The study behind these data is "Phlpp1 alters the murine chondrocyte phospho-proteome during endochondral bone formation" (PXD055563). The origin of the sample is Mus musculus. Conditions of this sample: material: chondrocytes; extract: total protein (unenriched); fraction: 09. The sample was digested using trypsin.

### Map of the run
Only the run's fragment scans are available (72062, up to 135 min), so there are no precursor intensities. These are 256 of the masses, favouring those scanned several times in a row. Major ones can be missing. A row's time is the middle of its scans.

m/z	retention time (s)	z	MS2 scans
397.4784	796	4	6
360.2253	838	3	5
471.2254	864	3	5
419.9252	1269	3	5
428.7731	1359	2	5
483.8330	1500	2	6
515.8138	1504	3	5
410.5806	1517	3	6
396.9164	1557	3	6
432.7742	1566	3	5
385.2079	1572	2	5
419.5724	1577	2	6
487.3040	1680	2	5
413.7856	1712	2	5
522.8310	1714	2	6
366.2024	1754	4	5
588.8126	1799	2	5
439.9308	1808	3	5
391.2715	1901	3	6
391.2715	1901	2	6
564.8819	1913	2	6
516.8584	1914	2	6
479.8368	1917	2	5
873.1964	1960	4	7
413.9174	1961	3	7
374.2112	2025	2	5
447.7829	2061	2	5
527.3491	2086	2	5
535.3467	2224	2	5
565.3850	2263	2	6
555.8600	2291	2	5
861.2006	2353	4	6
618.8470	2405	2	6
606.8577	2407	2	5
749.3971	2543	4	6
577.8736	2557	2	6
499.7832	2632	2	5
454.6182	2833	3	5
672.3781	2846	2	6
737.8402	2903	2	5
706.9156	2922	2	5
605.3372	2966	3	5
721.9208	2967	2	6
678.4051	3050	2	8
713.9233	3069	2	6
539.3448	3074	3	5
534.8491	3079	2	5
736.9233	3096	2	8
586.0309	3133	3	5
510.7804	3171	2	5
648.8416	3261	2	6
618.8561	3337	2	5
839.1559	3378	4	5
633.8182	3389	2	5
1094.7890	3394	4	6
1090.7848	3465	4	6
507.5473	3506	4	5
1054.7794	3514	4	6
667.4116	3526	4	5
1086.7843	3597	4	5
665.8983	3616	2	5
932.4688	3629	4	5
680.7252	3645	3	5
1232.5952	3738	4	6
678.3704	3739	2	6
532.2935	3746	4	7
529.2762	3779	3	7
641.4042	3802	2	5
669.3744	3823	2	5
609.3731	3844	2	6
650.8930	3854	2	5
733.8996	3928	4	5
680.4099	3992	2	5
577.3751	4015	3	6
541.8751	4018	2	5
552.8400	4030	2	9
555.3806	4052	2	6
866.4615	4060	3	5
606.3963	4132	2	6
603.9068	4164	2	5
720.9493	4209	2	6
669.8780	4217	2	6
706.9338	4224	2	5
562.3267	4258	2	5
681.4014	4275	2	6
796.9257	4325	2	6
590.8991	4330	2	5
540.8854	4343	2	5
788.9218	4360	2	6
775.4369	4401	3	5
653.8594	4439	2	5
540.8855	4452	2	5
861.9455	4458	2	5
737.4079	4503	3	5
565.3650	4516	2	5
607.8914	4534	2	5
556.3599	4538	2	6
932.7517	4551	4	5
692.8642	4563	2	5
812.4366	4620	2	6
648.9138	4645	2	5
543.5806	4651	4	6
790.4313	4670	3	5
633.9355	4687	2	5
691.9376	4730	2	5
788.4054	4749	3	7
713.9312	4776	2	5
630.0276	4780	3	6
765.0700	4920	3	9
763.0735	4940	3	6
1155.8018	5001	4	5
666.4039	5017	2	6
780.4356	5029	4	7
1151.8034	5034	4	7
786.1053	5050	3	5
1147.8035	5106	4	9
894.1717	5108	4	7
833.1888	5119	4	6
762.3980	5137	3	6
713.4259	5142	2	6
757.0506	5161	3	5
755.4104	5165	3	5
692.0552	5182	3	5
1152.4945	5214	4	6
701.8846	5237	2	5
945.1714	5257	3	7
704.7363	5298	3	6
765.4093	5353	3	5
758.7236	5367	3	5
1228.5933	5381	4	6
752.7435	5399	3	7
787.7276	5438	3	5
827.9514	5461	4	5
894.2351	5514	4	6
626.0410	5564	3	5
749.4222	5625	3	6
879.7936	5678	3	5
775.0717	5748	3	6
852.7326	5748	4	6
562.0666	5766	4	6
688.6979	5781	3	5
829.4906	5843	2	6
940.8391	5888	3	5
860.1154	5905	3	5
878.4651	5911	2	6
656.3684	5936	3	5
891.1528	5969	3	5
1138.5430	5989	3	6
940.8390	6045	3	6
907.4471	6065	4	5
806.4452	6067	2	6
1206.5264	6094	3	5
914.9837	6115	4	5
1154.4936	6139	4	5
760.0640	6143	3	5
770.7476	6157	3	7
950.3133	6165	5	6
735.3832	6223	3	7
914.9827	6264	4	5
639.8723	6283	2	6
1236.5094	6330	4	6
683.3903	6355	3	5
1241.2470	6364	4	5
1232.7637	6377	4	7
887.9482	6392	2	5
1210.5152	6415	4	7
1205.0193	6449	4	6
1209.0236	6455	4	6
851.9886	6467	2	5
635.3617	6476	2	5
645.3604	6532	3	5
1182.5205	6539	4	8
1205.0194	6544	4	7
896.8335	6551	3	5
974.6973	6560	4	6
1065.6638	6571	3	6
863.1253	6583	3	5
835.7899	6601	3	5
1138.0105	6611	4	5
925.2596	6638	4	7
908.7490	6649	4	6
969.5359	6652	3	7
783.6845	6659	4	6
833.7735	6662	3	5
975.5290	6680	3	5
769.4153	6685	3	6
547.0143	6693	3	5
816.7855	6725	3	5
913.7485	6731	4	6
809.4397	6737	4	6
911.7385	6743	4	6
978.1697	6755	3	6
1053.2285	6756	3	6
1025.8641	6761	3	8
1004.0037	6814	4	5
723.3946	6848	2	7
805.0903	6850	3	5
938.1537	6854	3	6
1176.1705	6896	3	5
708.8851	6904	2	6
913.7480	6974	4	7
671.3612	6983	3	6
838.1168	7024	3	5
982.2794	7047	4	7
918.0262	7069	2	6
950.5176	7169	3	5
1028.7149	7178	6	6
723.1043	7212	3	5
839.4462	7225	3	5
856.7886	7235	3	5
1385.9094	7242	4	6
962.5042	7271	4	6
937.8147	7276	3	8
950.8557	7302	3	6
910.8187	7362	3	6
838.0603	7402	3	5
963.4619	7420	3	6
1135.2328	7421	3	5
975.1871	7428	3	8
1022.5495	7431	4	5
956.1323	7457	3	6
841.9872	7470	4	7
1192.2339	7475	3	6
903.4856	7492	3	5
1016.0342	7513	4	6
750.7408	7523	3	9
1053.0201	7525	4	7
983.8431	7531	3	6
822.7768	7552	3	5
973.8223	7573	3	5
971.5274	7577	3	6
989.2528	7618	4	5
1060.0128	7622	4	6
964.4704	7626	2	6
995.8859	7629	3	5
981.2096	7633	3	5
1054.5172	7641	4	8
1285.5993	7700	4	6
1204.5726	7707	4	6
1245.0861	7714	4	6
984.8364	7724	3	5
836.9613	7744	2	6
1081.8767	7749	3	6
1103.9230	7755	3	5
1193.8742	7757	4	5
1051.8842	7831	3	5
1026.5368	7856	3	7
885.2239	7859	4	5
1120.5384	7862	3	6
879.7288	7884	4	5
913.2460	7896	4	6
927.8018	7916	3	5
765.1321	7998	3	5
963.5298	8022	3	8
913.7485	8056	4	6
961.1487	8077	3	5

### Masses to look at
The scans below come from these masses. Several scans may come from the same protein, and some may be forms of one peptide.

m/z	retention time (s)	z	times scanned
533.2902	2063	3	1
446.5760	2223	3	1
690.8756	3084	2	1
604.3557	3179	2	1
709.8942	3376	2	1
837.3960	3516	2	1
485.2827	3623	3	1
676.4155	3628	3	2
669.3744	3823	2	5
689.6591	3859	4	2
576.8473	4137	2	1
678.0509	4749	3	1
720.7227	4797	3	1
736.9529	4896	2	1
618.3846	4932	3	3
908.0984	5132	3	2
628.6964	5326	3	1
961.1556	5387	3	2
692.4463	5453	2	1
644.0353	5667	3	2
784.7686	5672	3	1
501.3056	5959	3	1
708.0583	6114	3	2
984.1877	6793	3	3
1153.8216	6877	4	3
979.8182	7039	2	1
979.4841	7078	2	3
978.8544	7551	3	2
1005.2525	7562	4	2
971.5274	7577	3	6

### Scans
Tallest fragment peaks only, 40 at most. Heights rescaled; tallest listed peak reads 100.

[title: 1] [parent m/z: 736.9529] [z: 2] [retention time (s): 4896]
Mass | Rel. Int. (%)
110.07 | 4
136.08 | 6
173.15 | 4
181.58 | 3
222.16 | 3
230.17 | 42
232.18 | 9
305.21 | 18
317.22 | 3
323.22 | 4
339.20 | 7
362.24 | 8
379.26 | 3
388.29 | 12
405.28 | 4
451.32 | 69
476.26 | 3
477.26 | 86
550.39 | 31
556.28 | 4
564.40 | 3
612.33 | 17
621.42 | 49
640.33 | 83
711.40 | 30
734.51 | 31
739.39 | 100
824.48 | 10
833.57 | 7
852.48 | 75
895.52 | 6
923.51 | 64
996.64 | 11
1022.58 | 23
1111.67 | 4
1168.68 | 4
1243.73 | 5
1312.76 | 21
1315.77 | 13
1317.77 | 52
Peaks accounted for:
y1: 451.32
y2: 550.39
y3: 621.42
y4: 734.51
y5: 833.57
y6: 996.64
y7: 1111.67
b1: 362.24
b2: 477.26
b3: 640.33
b4: 739.39
b5: 852.48
b6: 923.51
b7: 1022.58
a3: 612.33
a4: 711.40
a5: 824.48
a6: 895.52
immonium Y: 136.08
tag ion: 305.21
Best hit: [TMTpro]-GDYVLAVK[TMTpro] - 0.99

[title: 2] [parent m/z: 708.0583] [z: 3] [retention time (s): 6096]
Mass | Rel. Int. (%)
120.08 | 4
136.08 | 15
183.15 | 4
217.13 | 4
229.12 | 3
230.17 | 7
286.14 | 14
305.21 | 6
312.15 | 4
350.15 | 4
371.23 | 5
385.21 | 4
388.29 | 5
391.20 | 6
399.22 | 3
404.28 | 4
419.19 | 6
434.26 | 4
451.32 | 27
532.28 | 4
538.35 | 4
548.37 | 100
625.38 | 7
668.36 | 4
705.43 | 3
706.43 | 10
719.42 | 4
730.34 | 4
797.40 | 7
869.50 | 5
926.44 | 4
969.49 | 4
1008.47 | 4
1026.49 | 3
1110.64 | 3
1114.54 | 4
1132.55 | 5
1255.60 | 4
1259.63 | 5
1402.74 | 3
Peaks accounted for:
y1: 451.32
y2: 548.37
b2: 229.12
b3: 286.14
b4: 399.22
b10: 969.49
b11: 1132.55
b11-18: 1114.54
a4: 371.23
internal DGLV: 385.21
internal PTGY: 419.19
internal PTGYI: 532.28
immonium Y: 136.08
tag ion: 305.21
Best hit: LDGLVDTPTGYIESLPK[TMTpro] - 0.90

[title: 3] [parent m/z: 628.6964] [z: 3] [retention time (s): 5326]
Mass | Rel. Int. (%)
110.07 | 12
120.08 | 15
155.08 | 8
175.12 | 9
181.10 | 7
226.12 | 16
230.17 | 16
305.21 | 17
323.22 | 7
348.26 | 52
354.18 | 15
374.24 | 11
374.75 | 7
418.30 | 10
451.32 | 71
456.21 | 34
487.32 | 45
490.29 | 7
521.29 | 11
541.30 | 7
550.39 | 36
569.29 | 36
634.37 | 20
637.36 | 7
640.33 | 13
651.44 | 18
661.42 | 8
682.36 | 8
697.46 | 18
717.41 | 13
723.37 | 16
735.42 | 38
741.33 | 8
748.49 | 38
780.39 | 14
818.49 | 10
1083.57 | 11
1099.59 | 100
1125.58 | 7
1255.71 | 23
Peaks accounted for:
y1: 451.32
y2: 550.39
y3: 651.44
y4: 748.49
y4^2: 374.75
b1: 456.21
b2: 569.29
b3: 640.33
b4-18: 723.37
b5-18: 780.39
a2: 541.30
tag ion: 305.21
Best hit: [TMTpro]-C[Trioxidation]LATGPGIAPTVK[TMTpro] - 0.90

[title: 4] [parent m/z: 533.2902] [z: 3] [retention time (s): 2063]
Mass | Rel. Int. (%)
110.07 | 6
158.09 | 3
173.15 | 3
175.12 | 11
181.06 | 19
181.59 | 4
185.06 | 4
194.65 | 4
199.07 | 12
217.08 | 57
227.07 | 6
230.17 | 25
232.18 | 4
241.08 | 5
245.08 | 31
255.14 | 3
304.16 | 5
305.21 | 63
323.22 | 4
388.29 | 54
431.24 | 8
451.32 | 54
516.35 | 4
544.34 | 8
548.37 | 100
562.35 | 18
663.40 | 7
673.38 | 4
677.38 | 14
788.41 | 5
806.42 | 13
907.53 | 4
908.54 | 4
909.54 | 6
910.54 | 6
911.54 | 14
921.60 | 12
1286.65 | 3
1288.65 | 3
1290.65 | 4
Peaks accounted for:
y1: 451.32
y2: 548.37
y3: 663.40
b2: 245.08
b4: 806.42
b2-18: 227.07
b4-18: 788.41
a2: 217.08
internal EK[TMTpro]-18: 544.34
internal EK[TMTpro]: 562.35
internal K[TMTpro]ED: 677.38
tag ion: 305.21
Best hit: DEEK[TMTpro]EDPK[TMTpro] - 0.98

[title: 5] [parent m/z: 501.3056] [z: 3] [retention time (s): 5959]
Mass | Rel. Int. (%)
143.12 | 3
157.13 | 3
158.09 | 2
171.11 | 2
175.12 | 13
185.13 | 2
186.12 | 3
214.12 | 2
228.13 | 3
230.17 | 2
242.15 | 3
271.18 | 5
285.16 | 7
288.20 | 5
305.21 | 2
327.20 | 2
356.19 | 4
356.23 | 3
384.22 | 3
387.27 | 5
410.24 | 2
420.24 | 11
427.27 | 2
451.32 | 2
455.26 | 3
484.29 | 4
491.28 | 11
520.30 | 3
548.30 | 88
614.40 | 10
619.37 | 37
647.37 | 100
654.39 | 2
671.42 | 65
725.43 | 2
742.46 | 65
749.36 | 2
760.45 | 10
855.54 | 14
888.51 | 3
Peaks accounted for:
y1: 175.12
y2: 288.20
y3: 387.27
y5: 614.40
y6: 671.42
y7: 742.46
y8: 855.54
b1: 420.24
b2: 491.28
b3: 548.30
b4: 647.37
b5: 760.45
b7: 888.51
y1-17: 158.09
y2-17: 271.18
y4-17: 484.29
y6-17: 654.39
y7-17: 725.43
a3: 520.30
a4: 619.37
internal GL-28: 143.12
internal IA-28: 157.13
internal GL: 171.11
internal IA: 185.13
internal NV-28: 186.12
internal NV: 214.12
internal LN: 228.13
internal IAG: 242.15
internal GLN: 285.16
internal LNV: 327.20
internal AGLN: 356.19
internal GLNV: 384.22
tag ion: 305.21
Best hit: [TMTpro]-DAGVIAGLNVLR - 0.99

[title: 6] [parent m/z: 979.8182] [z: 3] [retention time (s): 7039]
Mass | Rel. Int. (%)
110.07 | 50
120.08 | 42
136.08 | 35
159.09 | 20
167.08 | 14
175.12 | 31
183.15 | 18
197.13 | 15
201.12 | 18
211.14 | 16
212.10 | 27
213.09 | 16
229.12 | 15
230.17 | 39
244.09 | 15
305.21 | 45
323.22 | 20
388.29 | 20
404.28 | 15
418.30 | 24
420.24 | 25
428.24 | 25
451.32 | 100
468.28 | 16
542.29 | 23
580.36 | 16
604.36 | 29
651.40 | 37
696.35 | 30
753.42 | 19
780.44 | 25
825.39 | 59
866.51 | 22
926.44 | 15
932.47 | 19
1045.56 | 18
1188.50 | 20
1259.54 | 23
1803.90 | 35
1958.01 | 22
Peaks accounted for:
y1: 451.32
y2: 580.36
y3: 651.40
y4: 780.44
b1: 420.24
b3: 696.35
b4: 825.39
b5: 926.44
b7: 1188.50
b8: 1259.54
immonium F: 120.08
tag ion: 305.21
Best hit: [TMTpro]-DFEETM[Oxidation]DALQADIDQLEAEK[TMTpro] at M+2 - 0.98

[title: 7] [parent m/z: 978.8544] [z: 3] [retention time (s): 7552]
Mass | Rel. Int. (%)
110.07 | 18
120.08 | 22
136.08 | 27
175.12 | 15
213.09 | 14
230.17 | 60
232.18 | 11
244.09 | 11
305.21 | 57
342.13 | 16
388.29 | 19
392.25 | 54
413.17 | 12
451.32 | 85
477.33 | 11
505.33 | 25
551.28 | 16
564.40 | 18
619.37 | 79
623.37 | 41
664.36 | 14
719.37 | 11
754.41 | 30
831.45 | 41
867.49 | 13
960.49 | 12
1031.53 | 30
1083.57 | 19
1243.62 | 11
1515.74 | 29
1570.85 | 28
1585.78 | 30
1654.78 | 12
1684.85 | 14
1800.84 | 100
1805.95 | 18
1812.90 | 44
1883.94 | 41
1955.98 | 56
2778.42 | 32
Peaks accounted for: nothing assigned
Best hit: no confident match

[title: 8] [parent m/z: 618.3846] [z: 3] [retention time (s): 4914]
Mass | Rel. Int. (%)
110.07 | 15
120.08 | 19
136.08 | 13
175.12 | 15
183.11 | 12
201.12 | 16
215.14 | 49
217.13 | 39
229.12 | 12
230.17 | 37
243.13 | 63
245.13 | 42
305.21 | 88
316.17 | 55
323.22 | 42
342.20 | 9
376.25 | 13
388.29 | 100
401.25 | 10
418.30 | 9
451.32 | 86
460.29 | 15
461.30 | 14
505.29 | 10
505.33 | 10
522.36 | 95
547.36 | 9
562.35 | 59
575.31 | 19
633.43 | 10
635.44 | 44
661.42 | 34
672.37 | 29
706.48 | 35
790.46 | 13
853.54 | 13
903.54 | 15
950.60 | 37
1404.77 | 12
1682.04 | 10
Peaks accounted for:
y1: 451.32
y2: 522.36
y3: 635.44
y4: 706.48
y5: 853.54
y6: 950.60
b2: 243.13
b3: 342.20
b5: 903.54
y2-17: 505.33
a2: 215.14
internal PFA: 316.17
internal VEK[TMTpro]: 661.42
internal EVEK[TMTpro]: 790.46
immonium F: 120.08
tag ion: 305.21
Best hit: IEVEK[TMTpro]PFAIAK[TMTpro] - 0.99

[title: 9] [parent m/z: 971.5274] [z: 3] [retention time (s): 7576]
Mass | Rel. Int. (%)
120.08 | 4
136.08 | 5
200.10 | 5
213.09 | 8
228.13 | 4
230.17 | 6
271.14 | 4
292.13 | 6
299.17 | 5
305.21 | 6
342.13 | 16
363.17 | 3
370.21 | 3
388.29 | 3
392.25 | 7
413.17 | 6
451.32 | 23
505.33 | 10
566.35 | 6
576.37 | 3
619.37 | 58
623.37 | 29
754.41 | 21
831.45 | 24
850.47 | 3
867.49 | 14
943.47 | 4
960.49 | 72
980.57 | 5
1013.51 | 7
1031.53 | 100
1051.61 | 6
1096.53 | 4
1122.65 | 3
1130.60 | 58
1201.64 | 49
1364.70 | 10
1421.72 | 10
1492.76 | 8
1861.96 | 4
Peaks accounted for:
y1: 451.32
y2: 566.35
y3: 623.37
y4: 754.41
y5: 867.49
y6: 980.57
y7: 1051.61
y8: 1122.65
b1: 392.25
b2: 505.33
b3: 619.37
b5: 831.45
b6: 960.49
b7: 1031.53
b8: 1130.60
b9: 1201.64
b10: 1364.70
b11: 1421.72
b12: 1492.76
b16: 1861.96
y5-17: 850.47
b6-17: 943.47
b7-18: 1013.51
internal QA: 200.10
internal PD: 213.09
internal IN: 228.13
internal QAA: 271.14
internal AYG: 292.13
internal AVQ: 299.17
internal PDE: 342.13
internal AYGA: 363.17
internal AAVQ: 370.21
internal PDEA: 413.17
immonium Y: 136.08
tag ion: 305.21
Best hit: [TMTpro]-SINPDEAVAYGAAVQAAILMGDK[TMTpro] - 0.99

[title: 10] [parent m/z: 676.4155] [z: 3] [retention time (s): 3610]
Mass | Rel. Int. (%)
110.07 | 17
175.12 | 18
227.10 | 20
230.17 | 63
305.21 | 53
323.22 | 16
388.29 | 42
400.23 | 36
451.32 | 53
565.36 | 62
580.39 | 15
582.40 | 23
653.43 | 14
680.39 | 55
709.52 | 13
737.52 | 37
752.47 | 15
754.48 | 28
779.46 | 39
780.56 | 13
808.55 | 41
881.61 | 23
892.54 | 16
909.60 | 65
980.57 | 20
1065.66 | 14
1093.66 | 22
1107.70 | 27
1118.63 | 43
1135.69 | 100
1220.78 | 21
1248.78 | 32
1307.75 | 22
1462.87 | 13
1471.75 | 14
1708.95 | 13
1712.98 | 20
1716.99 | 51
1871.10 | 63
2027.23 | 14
Peaks accounted for:
y1: 451.32
y2: 565.36
y3: 680.39
y4: 779.46
y5: 892.54
y7: 1118.63
b1: 737.52
b2: 808.55
b3: 909.60
b5: 1135.69
b6: 1248.78
b8: 1462.87
a1: 709.52
a2: 780.56
a3: 881.61
a5: 1107.70
a6: 1220.78
p: 2027.23
internal PE: 227.10
tag ion: 305.21
Best hit: [TMTpro]-K[TMTpro]ATPEIVDNK[TMTpro] - 0.99

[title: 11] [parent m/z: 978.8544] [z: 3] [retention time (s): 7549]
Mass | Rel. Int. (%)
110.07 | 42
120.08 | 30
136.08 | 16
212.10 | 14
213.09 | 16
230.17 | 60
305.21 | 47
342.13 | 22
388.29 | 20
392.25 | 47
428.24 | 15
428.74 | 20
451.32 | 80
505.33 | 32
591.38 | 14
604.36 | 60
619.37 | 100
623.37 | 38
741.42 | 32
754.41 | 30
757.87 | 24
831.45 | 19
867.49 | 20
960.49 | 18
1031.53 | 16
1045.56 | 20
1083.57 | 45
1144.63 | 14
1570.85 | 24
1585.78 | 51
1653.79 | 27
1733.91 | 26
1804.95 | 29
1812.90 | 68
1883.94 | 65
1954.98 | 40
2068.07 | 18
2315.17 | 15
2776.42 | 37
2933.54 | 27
Peaks accounted for: nothing assigned
Best hit: unidentified

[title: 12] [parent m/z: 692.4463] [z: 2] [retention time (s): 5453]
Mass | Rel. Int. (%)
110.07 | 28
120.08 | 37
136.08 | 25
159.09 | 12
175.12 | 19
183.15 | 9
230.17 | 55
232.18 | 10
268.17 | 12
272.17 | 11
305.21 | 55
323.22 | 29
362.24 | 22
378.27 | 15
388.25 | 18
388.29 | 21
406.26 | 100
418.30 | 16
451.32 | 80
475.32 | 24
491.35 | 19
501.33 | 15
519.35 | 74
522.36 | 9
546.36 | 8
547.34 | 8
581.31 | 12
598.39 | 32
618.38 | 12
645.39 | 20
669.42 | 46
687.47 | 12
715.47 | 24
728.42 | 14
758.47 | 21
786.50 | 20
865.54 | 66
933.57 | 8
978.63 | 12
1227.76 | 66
Peaks accounted for:
y1: 451.32
y2: 598.39
y3: 669.42
y5: 865.54
y6: 978.63
b1: 406.26
b2: 519.35
b4: 715.47
b5: 786.50
b6: 933.57
b2-18: 501.33
a1: 378.27
a2: 491.35
a4: 687.47
internal PVA: 268.17
immonium F: 120.08
tag ion: 305.21
Best hit: [TMTpro]-TLPVAFK[TMTpro] - 0.99

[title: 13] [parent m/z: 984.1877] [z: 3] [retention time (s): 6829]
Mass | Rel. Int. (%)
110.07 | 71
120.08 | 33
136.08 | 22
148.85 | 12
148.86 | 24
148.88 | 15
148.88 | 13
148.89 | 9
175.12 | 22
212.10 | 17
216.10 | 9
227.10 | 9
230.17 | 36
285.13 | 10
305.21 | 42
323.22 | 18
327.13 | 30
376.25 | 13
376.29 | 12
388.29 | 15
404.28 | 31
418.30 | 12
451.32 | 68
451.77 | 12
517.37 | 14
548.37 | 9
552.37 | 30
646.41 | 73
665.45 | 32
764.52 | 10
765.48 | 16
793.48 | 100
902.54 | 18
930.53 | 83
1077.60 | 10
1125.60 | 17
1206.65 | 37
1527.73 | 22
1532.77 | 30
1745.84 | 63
Peaks accounted for:
y1: 451.32
y2: 552.37
y3: 665.45
y4: 764.52
b1: 404.28
b2: 517.37
b3: 646.41
b4: 793.48
b5: 930.53
b6: 1077.60
b7: 1206.65
b10: 1532.77
a1: 376.29
a4: 765.48
a5: 902.54
internal PN: 212.10
internal TN: 216.10
internal EP: 227.10
internal FH: 285.13
internal PND: 327.13
immonium H: 110.07
immonium F: 120.08
immonium Y: 136.08
tag ion: 305.21
Best hit: [TMTpro]-VLEFHFEPNDYFTNEVLTK[TMTpro] - 0.99

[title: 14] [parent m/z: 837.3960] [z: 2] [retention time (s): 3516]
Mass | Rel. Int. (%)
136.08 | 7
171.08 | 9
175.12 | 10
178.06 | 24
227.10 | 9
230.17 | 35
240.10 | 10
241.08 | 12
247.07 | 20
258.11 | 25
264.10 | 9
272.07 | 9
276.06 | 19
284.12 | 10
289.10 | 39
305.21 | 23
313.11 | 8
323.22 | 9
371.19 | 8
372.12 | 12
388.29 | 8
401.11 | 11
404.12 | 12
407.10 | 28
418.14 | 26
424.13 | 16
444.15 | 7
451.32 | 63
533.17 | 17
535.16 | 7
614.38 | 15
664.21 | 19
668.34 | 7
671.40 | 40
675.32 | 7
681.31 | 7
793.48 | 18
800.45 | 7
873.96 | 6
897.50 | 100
Peaks accounted for:
y1: 451.32
y2: 614.38
y3: 671.40
y4: 800.45
y5: 897.50
b2: 247.07
b3: 407.10
b4: 535.16
b5: 664.21
internal PE: 227.10
internal QE-18: 240.10
internal QE: 258.11
internal DC[Carbamidomethyl]: 276.06
internal PEG: 284.12
internal C[Carbamidomethyl]Q: 289.10
internal QEI: 371.19
internal DC[Carbamidomethyl]Q: 404.12
internal C[Carbamidomethyl]QE: 418.14
internal DC[Carbamidomethyl]QE: 533.17
immonium Y: 136.08
tag ion: 305.21
Best hit: MDC[Carbamidomethyl]QEIPEGYK[TMTpro] - 0.99

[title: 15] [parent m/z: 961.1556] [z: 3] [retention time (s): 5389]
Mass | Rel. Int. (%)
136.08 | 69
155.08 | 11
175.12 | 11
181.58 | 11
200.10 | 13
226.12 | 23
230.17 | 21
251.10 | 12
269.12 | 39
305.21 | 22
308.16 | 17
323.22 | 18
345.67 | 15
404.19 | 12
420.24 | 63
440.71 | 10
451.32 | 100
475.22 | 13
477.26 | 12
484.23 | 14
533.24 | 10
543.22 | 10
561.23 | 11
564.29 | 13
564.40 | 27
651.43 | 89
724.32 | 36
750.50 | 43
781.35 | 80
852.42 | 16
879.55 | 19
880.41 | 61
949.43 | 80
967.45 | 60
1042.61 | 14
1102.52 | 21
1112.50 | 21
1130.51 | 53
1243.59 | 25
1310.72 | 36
Peaks accounted for:
y1: 451.32
y2: 564.40
y3: 651.43
y4: 750.50
y5: 879.55
y6: 1042.61
y9: 1310.72
b1: 420.24
b2: 477.26
b3: 564.29
b4: 724.32
b5: 781.35
b6: 880.41
b7: 967.45
b8: 1130.51
b9: 1243.59
b7-18: 949.43
b8-18: 1112.50
a6: 852.42
a8: 1102.52
internal PG: 155.08
internal AQ: 200.10
internal SY: 251.10
internal PGN: 269.12
internal PGNYE: 561.23
immonium Y: 136.08
tag ion: 305.21
Best hit: [TMTpro]-N[Deamidated]GSC[Carbamidomethyl]GVSYIAQEPGNYEVSIK[TMTpro] - 0.99

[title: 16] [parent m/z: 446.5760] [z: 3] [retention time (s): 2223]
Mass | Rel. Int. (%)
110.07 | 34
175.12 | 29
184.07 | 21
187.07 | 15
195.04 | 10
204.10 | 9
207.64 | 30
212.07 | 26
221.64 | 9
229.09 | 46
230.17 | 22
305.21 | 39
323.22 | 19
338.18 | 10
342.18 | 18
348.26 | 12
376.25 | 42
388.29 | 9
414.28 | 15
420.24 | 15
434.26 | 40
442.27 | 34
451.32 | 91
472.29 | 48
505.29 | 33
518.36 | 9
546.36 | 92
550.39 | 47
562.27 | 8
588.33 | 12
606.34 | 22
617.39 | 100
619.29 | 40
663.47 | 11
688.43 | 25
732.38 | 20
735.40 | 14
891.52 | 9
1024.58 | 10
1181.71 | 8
Peaks accounted for:
y1: 175.12
y2: 338.18
y4: 562.27
y5: 619.29
y6: 732.38
b1: 434.26
b2: 505.29
b3: 606.34
b3-18: 588.33
immonium H: 110.07
tag ion: 305.21
Best hit: [TMTpro]-EATLGSHYR - 0.99

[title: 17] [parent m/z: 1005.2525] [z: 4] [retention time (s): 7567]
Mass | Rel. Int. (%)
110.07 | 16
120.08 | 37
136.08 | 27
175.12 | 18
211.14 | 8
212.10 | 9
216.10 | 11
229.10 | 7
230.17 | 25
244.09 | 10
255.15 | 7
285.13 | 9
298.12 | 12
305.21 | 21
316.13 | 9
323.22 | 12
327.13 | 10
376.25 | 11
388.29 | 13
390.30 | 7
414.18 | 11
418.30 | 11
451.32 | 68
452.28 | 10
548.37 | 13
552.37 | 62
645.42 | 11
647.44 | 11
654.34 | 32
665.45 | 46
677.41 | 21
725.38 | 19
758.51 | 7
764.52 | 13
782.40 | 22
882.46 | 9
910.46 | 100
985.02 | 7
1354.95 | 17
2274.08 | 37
Relative to scan 13, this peptide measures about 1067.44 Da heavier. The peaks in common include that scan's y1, y2, y3 and y4. Shifted by that mass: scan 13's b7 to 2274.08 (b17 here).
Peaks accounted for:
y1: 451.32
y2: 552.37
y3: 665.45
y4: 764.52
b1: 452.28
b3: 654.34
b4: 725.38
b5: 782.40
b6: 910.46
b17: 2274.08
y3-18: 647.44
a6: 882.46
internal PN: 212.10
internal TN: 216.10
internal PM: 229.10
internal NE: 244.09
internal FH: 285.13
internal PMS-18: 298.12
internal PMS: 316.13
internal PND: 327.13
internal EFH: 414.18
immonium H: 110.07
immonium F: 120.08
immonium Y: 136.08
tag ion: 305.21
Best hit: [TMTpro]-FSDAGQPMSFVLEFHFEPNDYFTNEVLTK[TMTpro] - 0.90

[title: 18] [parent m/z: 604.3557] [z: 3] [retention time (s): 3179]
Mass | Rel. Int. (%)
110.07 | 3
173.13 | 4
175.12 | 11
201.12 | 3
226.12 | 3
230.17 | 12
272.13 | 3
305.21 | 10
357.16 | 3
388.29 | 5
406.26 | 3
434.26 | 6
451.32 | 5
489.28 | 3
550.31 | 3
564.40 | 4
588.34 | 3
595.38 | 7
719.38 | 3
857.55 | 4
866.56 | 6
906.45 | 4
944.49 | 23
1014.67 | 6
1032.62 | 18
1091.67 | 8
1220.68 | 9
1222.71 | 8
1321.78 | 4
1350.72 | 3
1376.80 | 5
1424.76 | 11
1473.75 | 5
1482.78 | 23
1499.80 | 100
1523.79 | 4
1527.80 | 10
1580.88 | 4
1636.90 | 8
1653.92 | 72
Peaks accounted for:
y1: 175.12
y4: 489.28
y5: 588.34
y6: 719.38
y8: 944.49
y9: 1376.80
b1: 434.26
b2: 866.56
b4: 1091.67
b5: 1222.71
b6: 1321.78
y2-17: 272.13
a1: 406.26
internal PQM: 357.16
tag ion: 305.21
Best hit: [TMTpro]-EK[TMTpro]PQMVTVNR at M+1 - 0.99

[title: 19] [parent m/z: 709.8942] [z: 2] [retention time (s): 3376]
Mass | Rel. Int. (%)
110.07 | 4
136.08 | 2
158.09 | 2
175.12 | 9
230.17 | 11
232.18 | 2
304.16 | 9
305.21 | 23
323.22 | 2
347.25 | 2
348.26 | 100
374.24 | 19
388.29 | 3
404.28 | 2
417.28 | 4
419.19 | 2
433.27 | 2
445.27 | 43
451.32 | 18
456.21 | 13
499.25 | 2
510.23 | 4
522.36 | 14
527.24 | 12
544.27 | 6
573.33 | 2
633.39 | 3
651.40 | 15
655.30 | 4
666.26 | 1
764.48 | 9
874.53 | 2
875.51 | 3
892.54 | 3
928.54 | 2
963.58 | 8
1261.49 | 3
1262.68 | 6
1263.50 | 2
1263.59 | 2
Peaks accounted for:
y1: 451.32
y2: 522.36
y3: 651.40
y4: 764.48
y5: 892.54
y6: 963.58
b1: 456.21
b2: 527.24
b3: 655.30
y3-18: 633.39
y4-17^2: 374.24
y5-18: 874.53
y5-17: 875.51
a2: 499.25
tag ion: 305.21
Best hit: [TMTpro]-C[Trioxidation]AQIEAK[TMTpro] - 0.90

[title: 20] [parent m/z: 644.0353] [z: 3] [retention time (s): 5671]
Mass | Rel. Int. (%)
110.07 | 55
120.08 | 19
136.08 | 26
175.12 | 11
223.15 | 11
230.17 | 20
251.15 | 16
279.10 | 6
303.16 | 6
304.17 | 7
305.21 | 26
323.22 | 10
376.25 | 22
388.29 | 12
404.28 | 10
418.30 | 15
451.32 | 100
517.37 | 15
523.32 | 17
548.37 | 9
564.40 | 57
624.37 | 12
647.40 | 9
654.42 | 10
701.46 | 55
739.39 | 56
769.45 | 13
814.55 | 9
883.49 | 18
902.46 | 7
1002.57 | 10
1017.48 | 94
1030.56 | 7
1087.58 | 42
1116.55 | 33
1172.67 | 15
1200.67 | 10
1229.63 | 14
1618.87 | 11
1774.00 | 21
Peaks accounted for:
y1: 451.32
y2: 564.40
y3: 701.46
y4: 814.55
b1: 376.25
b2: 523.32
b3: 624.37
b4: 739.39
b5: 902.46
b6: 1017.48
b7: 1116.55
b8: 1229.63
internal IH-28: 223.15
internal IH: 251.15
internal DY: 279.10
immonium H: 110.07
immonium F: 120.08
immonium Y: 136.08
tag ion: 305.21
Best hit: [TMTpro]-AFTDYDVIHLK[TMTpro] - 0.99

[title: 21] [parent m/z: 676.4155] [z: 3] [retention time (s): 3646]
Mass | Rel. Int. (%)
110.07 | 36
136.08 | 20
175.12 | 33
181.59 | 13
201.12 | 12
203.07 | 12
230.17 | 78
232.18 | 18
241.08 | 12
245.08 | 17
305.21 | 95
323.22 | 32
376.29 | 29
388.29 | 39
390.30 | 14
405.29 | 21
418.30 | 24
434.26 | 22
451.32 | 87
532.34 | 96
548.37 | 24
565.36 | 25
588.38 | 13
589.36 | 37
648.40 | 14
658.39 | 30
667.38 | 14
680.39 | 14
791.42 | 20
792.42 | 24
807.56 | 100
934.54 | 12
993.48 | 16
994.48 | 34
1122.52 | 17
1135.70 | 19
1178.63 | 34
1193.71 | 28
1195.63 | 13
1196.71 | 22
The same precursor as scan 10. Recurring here: that scan's b5, y1, y2 and y3.
Peaks accounted for:
y1: 451.32
y2: 565.36
y3: 680.39
b5: 1135.70
tag ion: 305.21
Best hit: [TMTpro]-K[TMTpro]ATPEIVDNK[TMTpro] - 0.90

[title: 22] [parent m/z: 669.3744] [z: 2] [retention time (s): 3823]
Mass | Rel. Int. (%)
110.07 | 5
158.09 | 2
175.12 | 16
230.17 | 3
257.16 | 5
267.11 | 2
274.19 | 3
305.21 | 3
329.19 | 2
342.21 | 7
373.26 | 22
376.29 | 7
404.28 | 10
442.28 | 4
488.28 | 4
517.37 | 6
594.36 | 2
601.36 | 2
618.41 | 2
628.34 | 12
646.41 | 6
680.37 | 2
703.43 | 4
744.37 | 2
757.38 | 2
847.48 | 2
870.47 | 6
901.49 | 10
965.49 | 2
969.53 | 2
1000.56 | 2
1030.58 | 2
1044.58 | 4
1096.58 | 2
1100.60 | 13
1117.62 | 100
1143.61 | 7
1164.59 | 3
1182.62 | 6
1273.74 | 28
Peaks accounted for:
y1: 175.12
y2: 274.19
y3: 373.26
y4: 488.28
b1: 404.28
b2: 517.37
b3: 646.41
b4: 703.43
b6: 965.49
y1-17: 158.09
y2-17: 257.16
y6-64: 628.34
y7-64: 757.38
y8-64: 870.47
b6-64: 901.49
b7-64: 1000.56
a1: 376.29
a3: 618.41
tag ion: 305.21
Best hit: [TMTpro]-VLEGM[Oxidation]DVVR - 0.99

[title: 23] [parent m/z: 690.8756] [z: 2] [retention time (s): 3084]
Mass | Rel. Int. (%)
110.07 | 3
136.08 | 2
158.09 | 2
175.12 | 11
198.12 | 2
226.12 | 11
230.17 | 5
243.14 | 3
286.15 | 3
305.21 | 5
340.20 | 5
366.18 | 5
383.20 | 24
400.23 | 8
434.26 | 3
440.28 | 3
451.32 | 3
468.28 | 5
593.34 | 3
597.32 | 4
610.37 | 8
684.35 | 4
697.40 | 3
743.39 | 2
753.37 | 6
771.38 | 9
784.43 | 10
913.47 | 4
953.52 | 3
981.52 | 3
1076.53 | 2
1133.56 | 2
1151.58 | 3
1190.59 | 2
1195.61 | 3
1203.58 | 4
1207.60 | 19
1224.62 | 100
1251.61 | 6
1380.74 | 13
Peaks accounted for:
y1: 175.12
y3: 400.23
y5: 610.37
y6: 697.40
y7: 784.43
y8: 913.47
b1: 468.28
b2: 597.32
b3: 684.35
b4: 771.38
b6: 981.52
y1-17: 158.09
y2-17: 286.15
y3-17: 383.20
y5-17: 593.34
y6-18^2: 340.20
b4-18: 753.37
a1: 440.28
a4: 743.39
a6: 953.52
p: 1380.74
immonium Y: 136.08
tag ion: 305.21
Best hit: [TMTpro]-YESSPLPQR - 0.99

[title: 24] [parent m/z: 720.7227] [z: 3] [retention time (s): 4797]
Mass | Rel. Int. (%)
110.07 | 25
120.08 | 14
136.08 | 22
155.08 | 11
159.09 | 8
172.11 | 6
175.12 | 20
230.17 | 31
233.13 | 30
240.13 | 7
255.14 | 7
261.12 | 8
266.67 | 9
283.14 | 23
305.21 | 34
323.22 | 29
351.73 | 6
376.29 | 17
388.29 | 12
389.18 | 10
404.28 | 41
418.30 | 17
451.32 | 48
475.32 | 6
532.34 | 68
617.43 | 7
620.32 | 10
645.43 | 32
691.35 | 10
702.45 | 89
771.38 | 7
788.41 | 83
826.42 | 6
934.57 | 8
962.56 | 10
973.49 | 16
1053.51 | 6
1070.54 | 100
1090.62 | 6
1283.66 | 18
Peaks accounted for:
y1: 175.12
y5: 620.32
y6: 691.35
y7: 788.41
y9: 973.49
y10: 1070.54
b1: 404.28
b2: 532.34
b3: 645.43
b4: 702.45
b6: 962.56
b7: 1090.62
y7-17: 771.38
y10-17: 1053.51
a1: 376.29
a3: 617.43
a6: 934.57
internal GP: 155.08
internal PY-28: 233.13
internal PAA: 240.13
internal PY: 261.12
internal QPG: 283.14
internal PYQ: 389.18
immonium Y: 136.08
tag ion: 305.21
Best hit: [TMTpro]-VQLGPYQPGQPAAC[Carbamidomethyl]TLR - 0.99

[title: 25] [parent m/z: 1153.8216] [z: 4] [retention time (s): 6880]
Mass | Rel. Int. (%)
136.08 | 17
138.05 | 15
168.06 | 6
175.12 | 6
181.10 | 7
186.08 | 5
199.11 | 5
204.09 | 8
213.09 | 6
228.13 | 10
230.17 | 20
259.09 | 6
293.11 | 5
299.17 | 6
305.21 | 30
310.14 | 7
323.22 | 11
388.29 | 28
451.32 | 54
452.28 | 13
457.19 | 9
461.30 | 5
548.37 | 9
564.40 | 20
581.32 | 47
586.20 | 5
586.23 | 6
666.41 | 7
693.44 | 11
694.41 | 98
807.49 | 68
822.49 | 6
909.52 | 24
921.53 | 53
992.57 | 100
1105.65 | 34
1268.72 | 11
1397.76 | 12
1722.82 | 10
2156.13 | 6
Peaks accounted for:
y1: 451.32
y2: 564.40
y3: 693.44
y4: 822.49
y5: 909.52
y12: 1722.82
b1: 452.28
b2: 581.32
b3: 694.41
b4: 807.49
b5: 921.53
b6: 992.57
b7: 1105.65
b8: 1268.72
b9: 1397.76
a3: 666.41
internal PT-18: 181.10
internal PT: 199.11
internal PD: 213.09
internal IN: 228.13
internal EE: 259.09
internal YE: 293.11
internal INA: 299.17
internal EPTE: 457.19
internal PDEED: 586.20
internal PTEEE: 586.23
immonium Y: 136.08
tag ion: 305.21
Best hit: [TMTpro]-FEIINAIYEPTEEEC[Carbamidomethyl]EWK[TMTpro]PDEEDEVSEELK[TMTpro] - 0.99

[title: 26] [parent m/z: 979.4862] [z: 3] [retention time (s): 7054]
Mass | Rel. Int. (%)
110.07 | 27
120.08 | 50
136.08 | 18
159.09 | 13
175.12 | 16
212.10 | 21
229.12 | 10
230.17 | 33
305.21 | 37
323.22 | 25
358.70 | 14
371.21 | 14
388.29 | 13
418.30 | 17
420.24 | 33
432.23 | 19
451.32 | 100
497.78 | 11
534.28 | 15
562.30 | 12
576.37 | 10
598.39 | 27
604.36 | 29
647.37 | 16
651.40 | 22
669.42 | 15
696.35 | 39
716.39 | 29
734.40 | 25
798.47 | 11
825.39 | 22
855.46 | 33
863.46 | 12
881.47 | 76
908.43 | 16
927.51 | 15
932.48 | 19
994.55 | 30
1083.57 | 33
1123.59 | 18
Peaks accounted for:
y1: 451.32
y3: 651.40
b1: 420.24
b3: 696.35
b4: 825.39
b5-18: 908.43
immonium F: 120.08
tag ion: 305.21
Best hit: [TMTpro]-DFEETM[Oxidation]DALQADIDQLEAEK[TMTpro] at M+1 - 0.75

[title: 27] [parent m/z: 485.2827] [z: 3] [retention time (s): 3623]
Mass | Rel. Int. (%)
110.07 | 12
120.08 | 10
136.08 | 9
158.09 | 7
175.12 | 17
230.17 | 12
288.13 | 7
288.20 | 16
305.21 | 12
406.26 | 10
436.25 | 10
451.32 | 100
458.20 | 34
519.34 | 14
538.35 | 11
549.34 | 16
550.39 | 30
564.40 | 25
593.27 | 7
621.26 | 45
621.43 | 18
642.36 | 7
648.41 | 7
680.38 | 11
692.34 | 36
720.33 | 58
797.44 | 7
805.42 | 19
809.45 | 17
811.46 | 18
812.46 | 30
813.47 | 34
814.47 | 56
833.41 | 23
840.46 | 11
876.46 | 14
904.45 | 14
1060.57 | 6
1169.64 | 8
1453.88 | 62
Relative to scan 1, the neutral mass is about 19.06 Da lighter. Shared peaks include scan 1's y1, y2 and y3. Moved by the same mass: scan 1's b2 to 458.20 (b4 here), b3 to 621.26 (b5 here), b4 to 720.33 (b6 here), b5 to 833.41 (b7 here), b6 to 904.45 (b8 here).
Peaks accounted for:
y1: 451.32
y2: 550.39
y3: 621.43
b4: 458.20
b5: 621.26
b6: 720.33
b7: 833.41
b8: 904.45
a5: 593.27
a6: 692.34
a7: 805.42
a8: 876.46
immonium Y: 136.08
tag ion: 305.21
Best hit: ERGDYVLAVK[TMTpro] - 0.98

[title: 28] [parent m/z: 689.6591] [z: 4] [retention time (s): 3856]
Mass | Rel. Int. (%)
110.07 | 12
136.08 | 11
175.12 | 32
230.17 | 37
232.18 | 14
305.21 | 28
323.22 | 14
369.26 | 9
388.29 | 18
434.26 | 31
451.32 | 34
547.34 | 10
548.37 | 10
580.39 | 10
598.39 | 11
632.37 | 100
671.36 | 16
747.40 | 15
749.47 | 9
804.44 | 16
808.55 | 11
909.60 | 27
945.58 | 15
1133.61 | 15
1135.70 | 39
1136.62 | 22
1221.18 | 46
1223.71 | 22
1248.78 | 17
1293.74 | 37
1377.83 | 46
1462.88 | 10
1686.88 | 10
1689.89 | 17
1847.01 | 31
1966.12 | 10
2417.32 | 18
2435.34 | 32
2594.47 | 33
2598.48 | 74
Relative to scan 10, this peptide measures about 728.38 Da heavier. The peaks in common include that scan's b2, b3, b5, b6 and b8. Moved by the same mass: scan 10's y2 to 1293.74 (y9 here), y7 to 1847.01 (y14 here).
Peaks accounted for:
y1: 175.12
y6: 632.37
y7: 747.40
y9: 1293.74
y14: 1847.01
b1^2: 369.26
b2: 808.55
b3: 909.60
b5: 1135.70
b6: 1248.78
b8: 1462.88
tag ion: 305.21
Best hit: [TMTpro]-K[TMTpro]ATPEIVDNK[TMTpro]DGTVTVR - 0.99

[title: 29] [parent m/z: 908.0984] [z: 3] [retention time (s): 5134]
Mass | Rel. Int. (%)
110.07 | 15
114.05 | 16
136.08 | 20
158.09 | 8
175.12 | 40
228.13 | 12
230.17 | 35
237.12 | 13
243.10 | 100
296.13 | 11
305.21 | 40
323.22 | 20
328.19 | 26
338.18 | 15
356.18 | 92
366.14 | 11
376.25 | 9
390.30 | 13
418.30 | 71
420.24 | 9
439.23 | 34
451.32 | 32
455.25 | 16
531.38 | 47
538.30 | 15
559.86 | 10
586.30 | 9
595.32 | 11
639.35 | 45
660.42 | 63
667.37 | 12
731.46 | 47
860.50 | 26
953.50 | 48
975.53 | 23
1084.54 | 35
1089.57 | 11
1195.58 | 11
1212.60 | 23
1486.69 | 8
Peaks accounted for:
y1: 175.12
y2: 338.18
y3: 439.23
y4: 538.30
y5: 639.35
y8: 953.50
y9: 1084.54
y10: 1212.60
y12: 1486.69
b1: 418.30
b2: 531.38
b3: 660.42
b4: 731.46
b5: 860.50
b6: 975.53
b7: 1089.57
y1-17: 158.09
y10-17: 1195.58
a1: 390.30
internal NI: 228.13
immonium Y: 136.08
tag ion: 305.21
Best hit: [TMTpro]-LIEAEDNM[Oxidation]NC[Carbamidomethyl]QMSNITVTYR - 0.99

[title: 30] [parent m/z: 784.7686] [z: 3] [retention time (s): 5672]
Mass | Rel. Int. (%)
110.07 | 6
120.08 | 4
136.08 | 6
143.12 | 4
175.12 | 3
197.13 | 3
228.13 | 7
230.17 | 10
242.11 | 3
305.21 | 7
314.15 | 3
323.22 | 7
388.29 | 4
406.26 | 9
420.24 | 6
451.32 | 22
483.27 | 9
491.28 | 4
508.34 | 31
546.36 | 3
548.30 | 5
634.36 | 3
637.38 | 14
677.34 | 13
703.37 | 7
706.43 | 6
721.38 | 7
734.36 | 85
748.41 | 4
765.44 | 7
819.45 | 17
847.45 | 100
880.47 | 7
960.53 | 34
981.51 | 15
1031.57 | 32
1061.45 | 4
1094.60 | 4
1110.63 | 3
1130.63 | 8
Peaks accounted for:
y1: 451.32
y2: 508.34
y3: 637.38
y4: 765.44
y5: 880.47
y6: 981.51
y7: 1094.60
b1: 420.24
b2: 491.28
b3: 548.30
b4: 677.34
b5: 734.36
b6: 847.45
b7: 960.53
b8: 1031.57
b9: 1130.63
y4-17: 748.41
a6: 819.45
internal VQ: 228.13
tag ion: 305.21
Best hit: [TMTpro]-DAGEGLLAVQITDQEGK[TMTpro] - 0.99

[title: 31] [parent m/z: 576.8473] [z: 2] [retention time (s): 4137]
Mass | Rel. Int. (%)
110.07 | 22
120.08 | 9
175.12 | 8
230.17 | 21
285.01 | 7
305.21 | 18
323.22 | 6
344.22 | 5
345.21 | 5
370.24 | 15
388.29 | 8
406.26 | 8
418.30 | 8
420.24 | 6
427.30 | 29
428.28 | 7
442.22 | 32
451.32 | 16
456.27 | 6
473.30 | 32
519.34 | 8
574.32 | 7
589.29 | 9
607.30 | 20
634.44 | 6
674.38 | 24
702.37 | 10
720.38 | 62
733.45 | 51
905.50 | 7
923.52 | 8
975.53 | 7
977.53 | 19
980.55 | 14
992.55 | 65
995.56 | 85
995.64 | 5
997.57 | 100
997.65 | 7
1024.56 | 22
Peaks accounted for: nothing assigned
Best hit: none found

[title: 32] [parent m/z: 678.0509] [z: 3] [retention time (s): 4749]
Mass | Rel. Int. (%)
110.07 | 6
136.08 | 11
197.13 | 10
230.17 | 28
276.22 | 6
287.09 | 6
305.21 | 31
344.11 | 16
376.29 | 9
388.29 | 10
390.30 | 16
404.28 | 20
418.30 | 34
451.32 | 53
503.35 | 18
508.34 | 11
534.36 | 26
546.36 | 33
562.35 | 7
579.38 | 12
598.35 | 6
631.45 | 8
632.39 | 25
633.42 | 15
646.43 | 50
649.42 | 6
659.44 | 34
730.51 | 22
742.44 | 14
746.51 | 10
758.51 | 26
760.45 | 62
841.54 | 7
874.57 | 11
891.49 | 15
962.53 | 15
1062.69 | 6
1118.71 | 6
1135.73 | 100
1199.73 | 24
Peaks accounted for: nothing assigned
Best hit: no peptide assigned

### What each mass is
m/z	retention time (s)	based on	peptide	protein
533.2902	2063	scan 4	DEEK[TMTpro]EDPK[TMTpro]	Nap1l1
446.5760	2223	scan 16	[TMTpro]-EATLGSHYR	Frmd8
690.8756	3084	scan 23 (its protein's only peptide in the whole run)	[TMTpro]-YESSPLPQR	Tmem126a (rests on one peptide)
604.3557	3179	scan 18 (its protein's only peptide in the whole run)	[TMTpro]-EK[TMTpro]PQMVTVNR at M+1	Ccar1 (rests on one peptide)
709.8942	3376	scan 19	[TMTpro]-C[Trioxidation]AQIEAK[TMTpro]	Nap1l1
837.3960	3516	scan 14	MDC[Carbamidomethyl]QEIPEGYK[TMTpro]	Flnb
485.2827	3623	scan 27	ERGDYVLAVK[TMTpro]	Flnb
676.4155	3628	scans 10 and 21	[TMTpro]-K[TMTpro]ATPEIVDNK[TMTpro]	Flnb
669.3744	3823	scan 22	[TMTpro]-VLEGM[Oxidation]DVVR	Ppib
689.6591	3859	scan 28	[TMTpro]-K[TMTpro]ATPEIVDNK[TMTpro]DGTVTVR	Flnb
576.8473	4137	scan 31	unknown	-
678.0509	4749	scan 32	unknown	-
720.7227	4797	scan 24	[TMTpro]-VQLGPYQPGQPAAC[Carbamidomethyl]TLR	Frmd8
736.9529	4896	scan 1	[TMTpro]-GDYVLAVK[TMTpro]	Flnb
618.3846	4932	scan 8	IEVEK[TMTpro]PFAIAK[TMTpro]	Ppib
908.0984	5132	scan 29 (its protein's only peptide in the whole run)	[TMTpro]-LIEAEDNM[Oxidation]NC[Carbamidomethyl]QMSNITVTYR	Snrpd3 (rests on one peptide)
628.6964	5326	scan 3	[TMTpro]-C[Trioxidation]LATGPGIAPTVK[TMTpro]	Flnb
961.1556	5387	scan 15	[TMTpro]-N[Deamidated]GSC[Carbamidomethyl]GVSYIAQEPGNYEVSIK[TMTpro]	Flnb
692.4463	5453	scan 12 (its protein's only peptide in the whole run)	[TMTpro]-TLPVAFK[TMTpro]	Runx2 (or a close relative) (rests on one peptide)
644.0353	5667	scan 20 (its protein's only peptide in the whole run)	[TMTpro]-AFTDYDVIHLK[TMTpro]	Eogt (rests on one peptide)
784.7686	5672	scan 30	[TMTpro]-DAGEGLLAVQITDQEGK[TMTpro]	Flnb
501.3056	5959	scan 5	[TMTpro]-DAGVIAGLNVLR	Hspa1a (or a close relative)
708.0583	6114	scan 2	LDGLVDTPTGYIESLPK[TMTpro]	Nap1l1
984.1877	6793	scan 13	[TMTpro]-VLEFHFEPNDYFTNEVLTK[TMTpro]	Nap1l1
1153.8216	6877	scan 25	[TMTpro]-FEIINAIYEPTEEEC[Carbamidomethyl]EWK[TMTpro]PDEEDEVSEELK[TMTpro]	Nap1l1
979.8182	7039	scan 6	[TMTpro]-DFEETM[Oxidation]DALQADIDQLEAEK[TMTpro] at M+2	Dctn1
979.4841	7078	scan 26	[TMTpro]-DFEETM[Oxidation]DALQADIDQLEAEK[TMTpro] at M+1 (uncertain)	Dctn1, if the peptide is right
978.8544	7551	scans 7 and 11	unknown	-
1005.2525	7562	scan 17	[TMTpro]-FSDAGQPMSFVLEFHFEPNDYFTNEVLTK[TMTpro]	Nap1l1
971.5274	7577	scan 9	[TMTpro]-SINPDEAVAYGAAVQAAILMGDK[TMTpro]	Hspa1a (or a close relative)

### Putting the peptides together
- Scans 1, 3, 10, 14, 15, 21, 27, 28 and 30: 8 peptides of Filamin-B (Flnb, Q80X90). These scans cover residues 1546-1562, 1617-1629, 1771-1787, 2245-2265, 2429-2439 and 2577-2586 of its 2602 residues.
- Scans 2, 4, 13, 17, 19 and 25: 6 peptides of Nucleosome assembly protein 1-like 1 (Nap1l1, P28656). These scans cover residues 56-72, 88-94, 118-147, 158-165 and 203-231 of its 391 residues.
- Scans 5 and 9: 2 peptides of Heat shock 70 kDa protein 1A (Hspa1a, Q61696). These scans cover residues 160-171 and 362-384 of its 641 residues. Each could also come from a close relative.
- Scans 8 and 22: 2 peptides of Peptidyl-prolyl cis-trans isomerase B (Ppib, P24369). These scans cover residues 172-180 and 205-215 of its 216 residues.
- Scans 16 and 24: 2 peptides of FERM domain-containing protein 8 (Frmd8, Q3UFK8). These scans cover residues 178-194 and 248-256 of its 466 residues.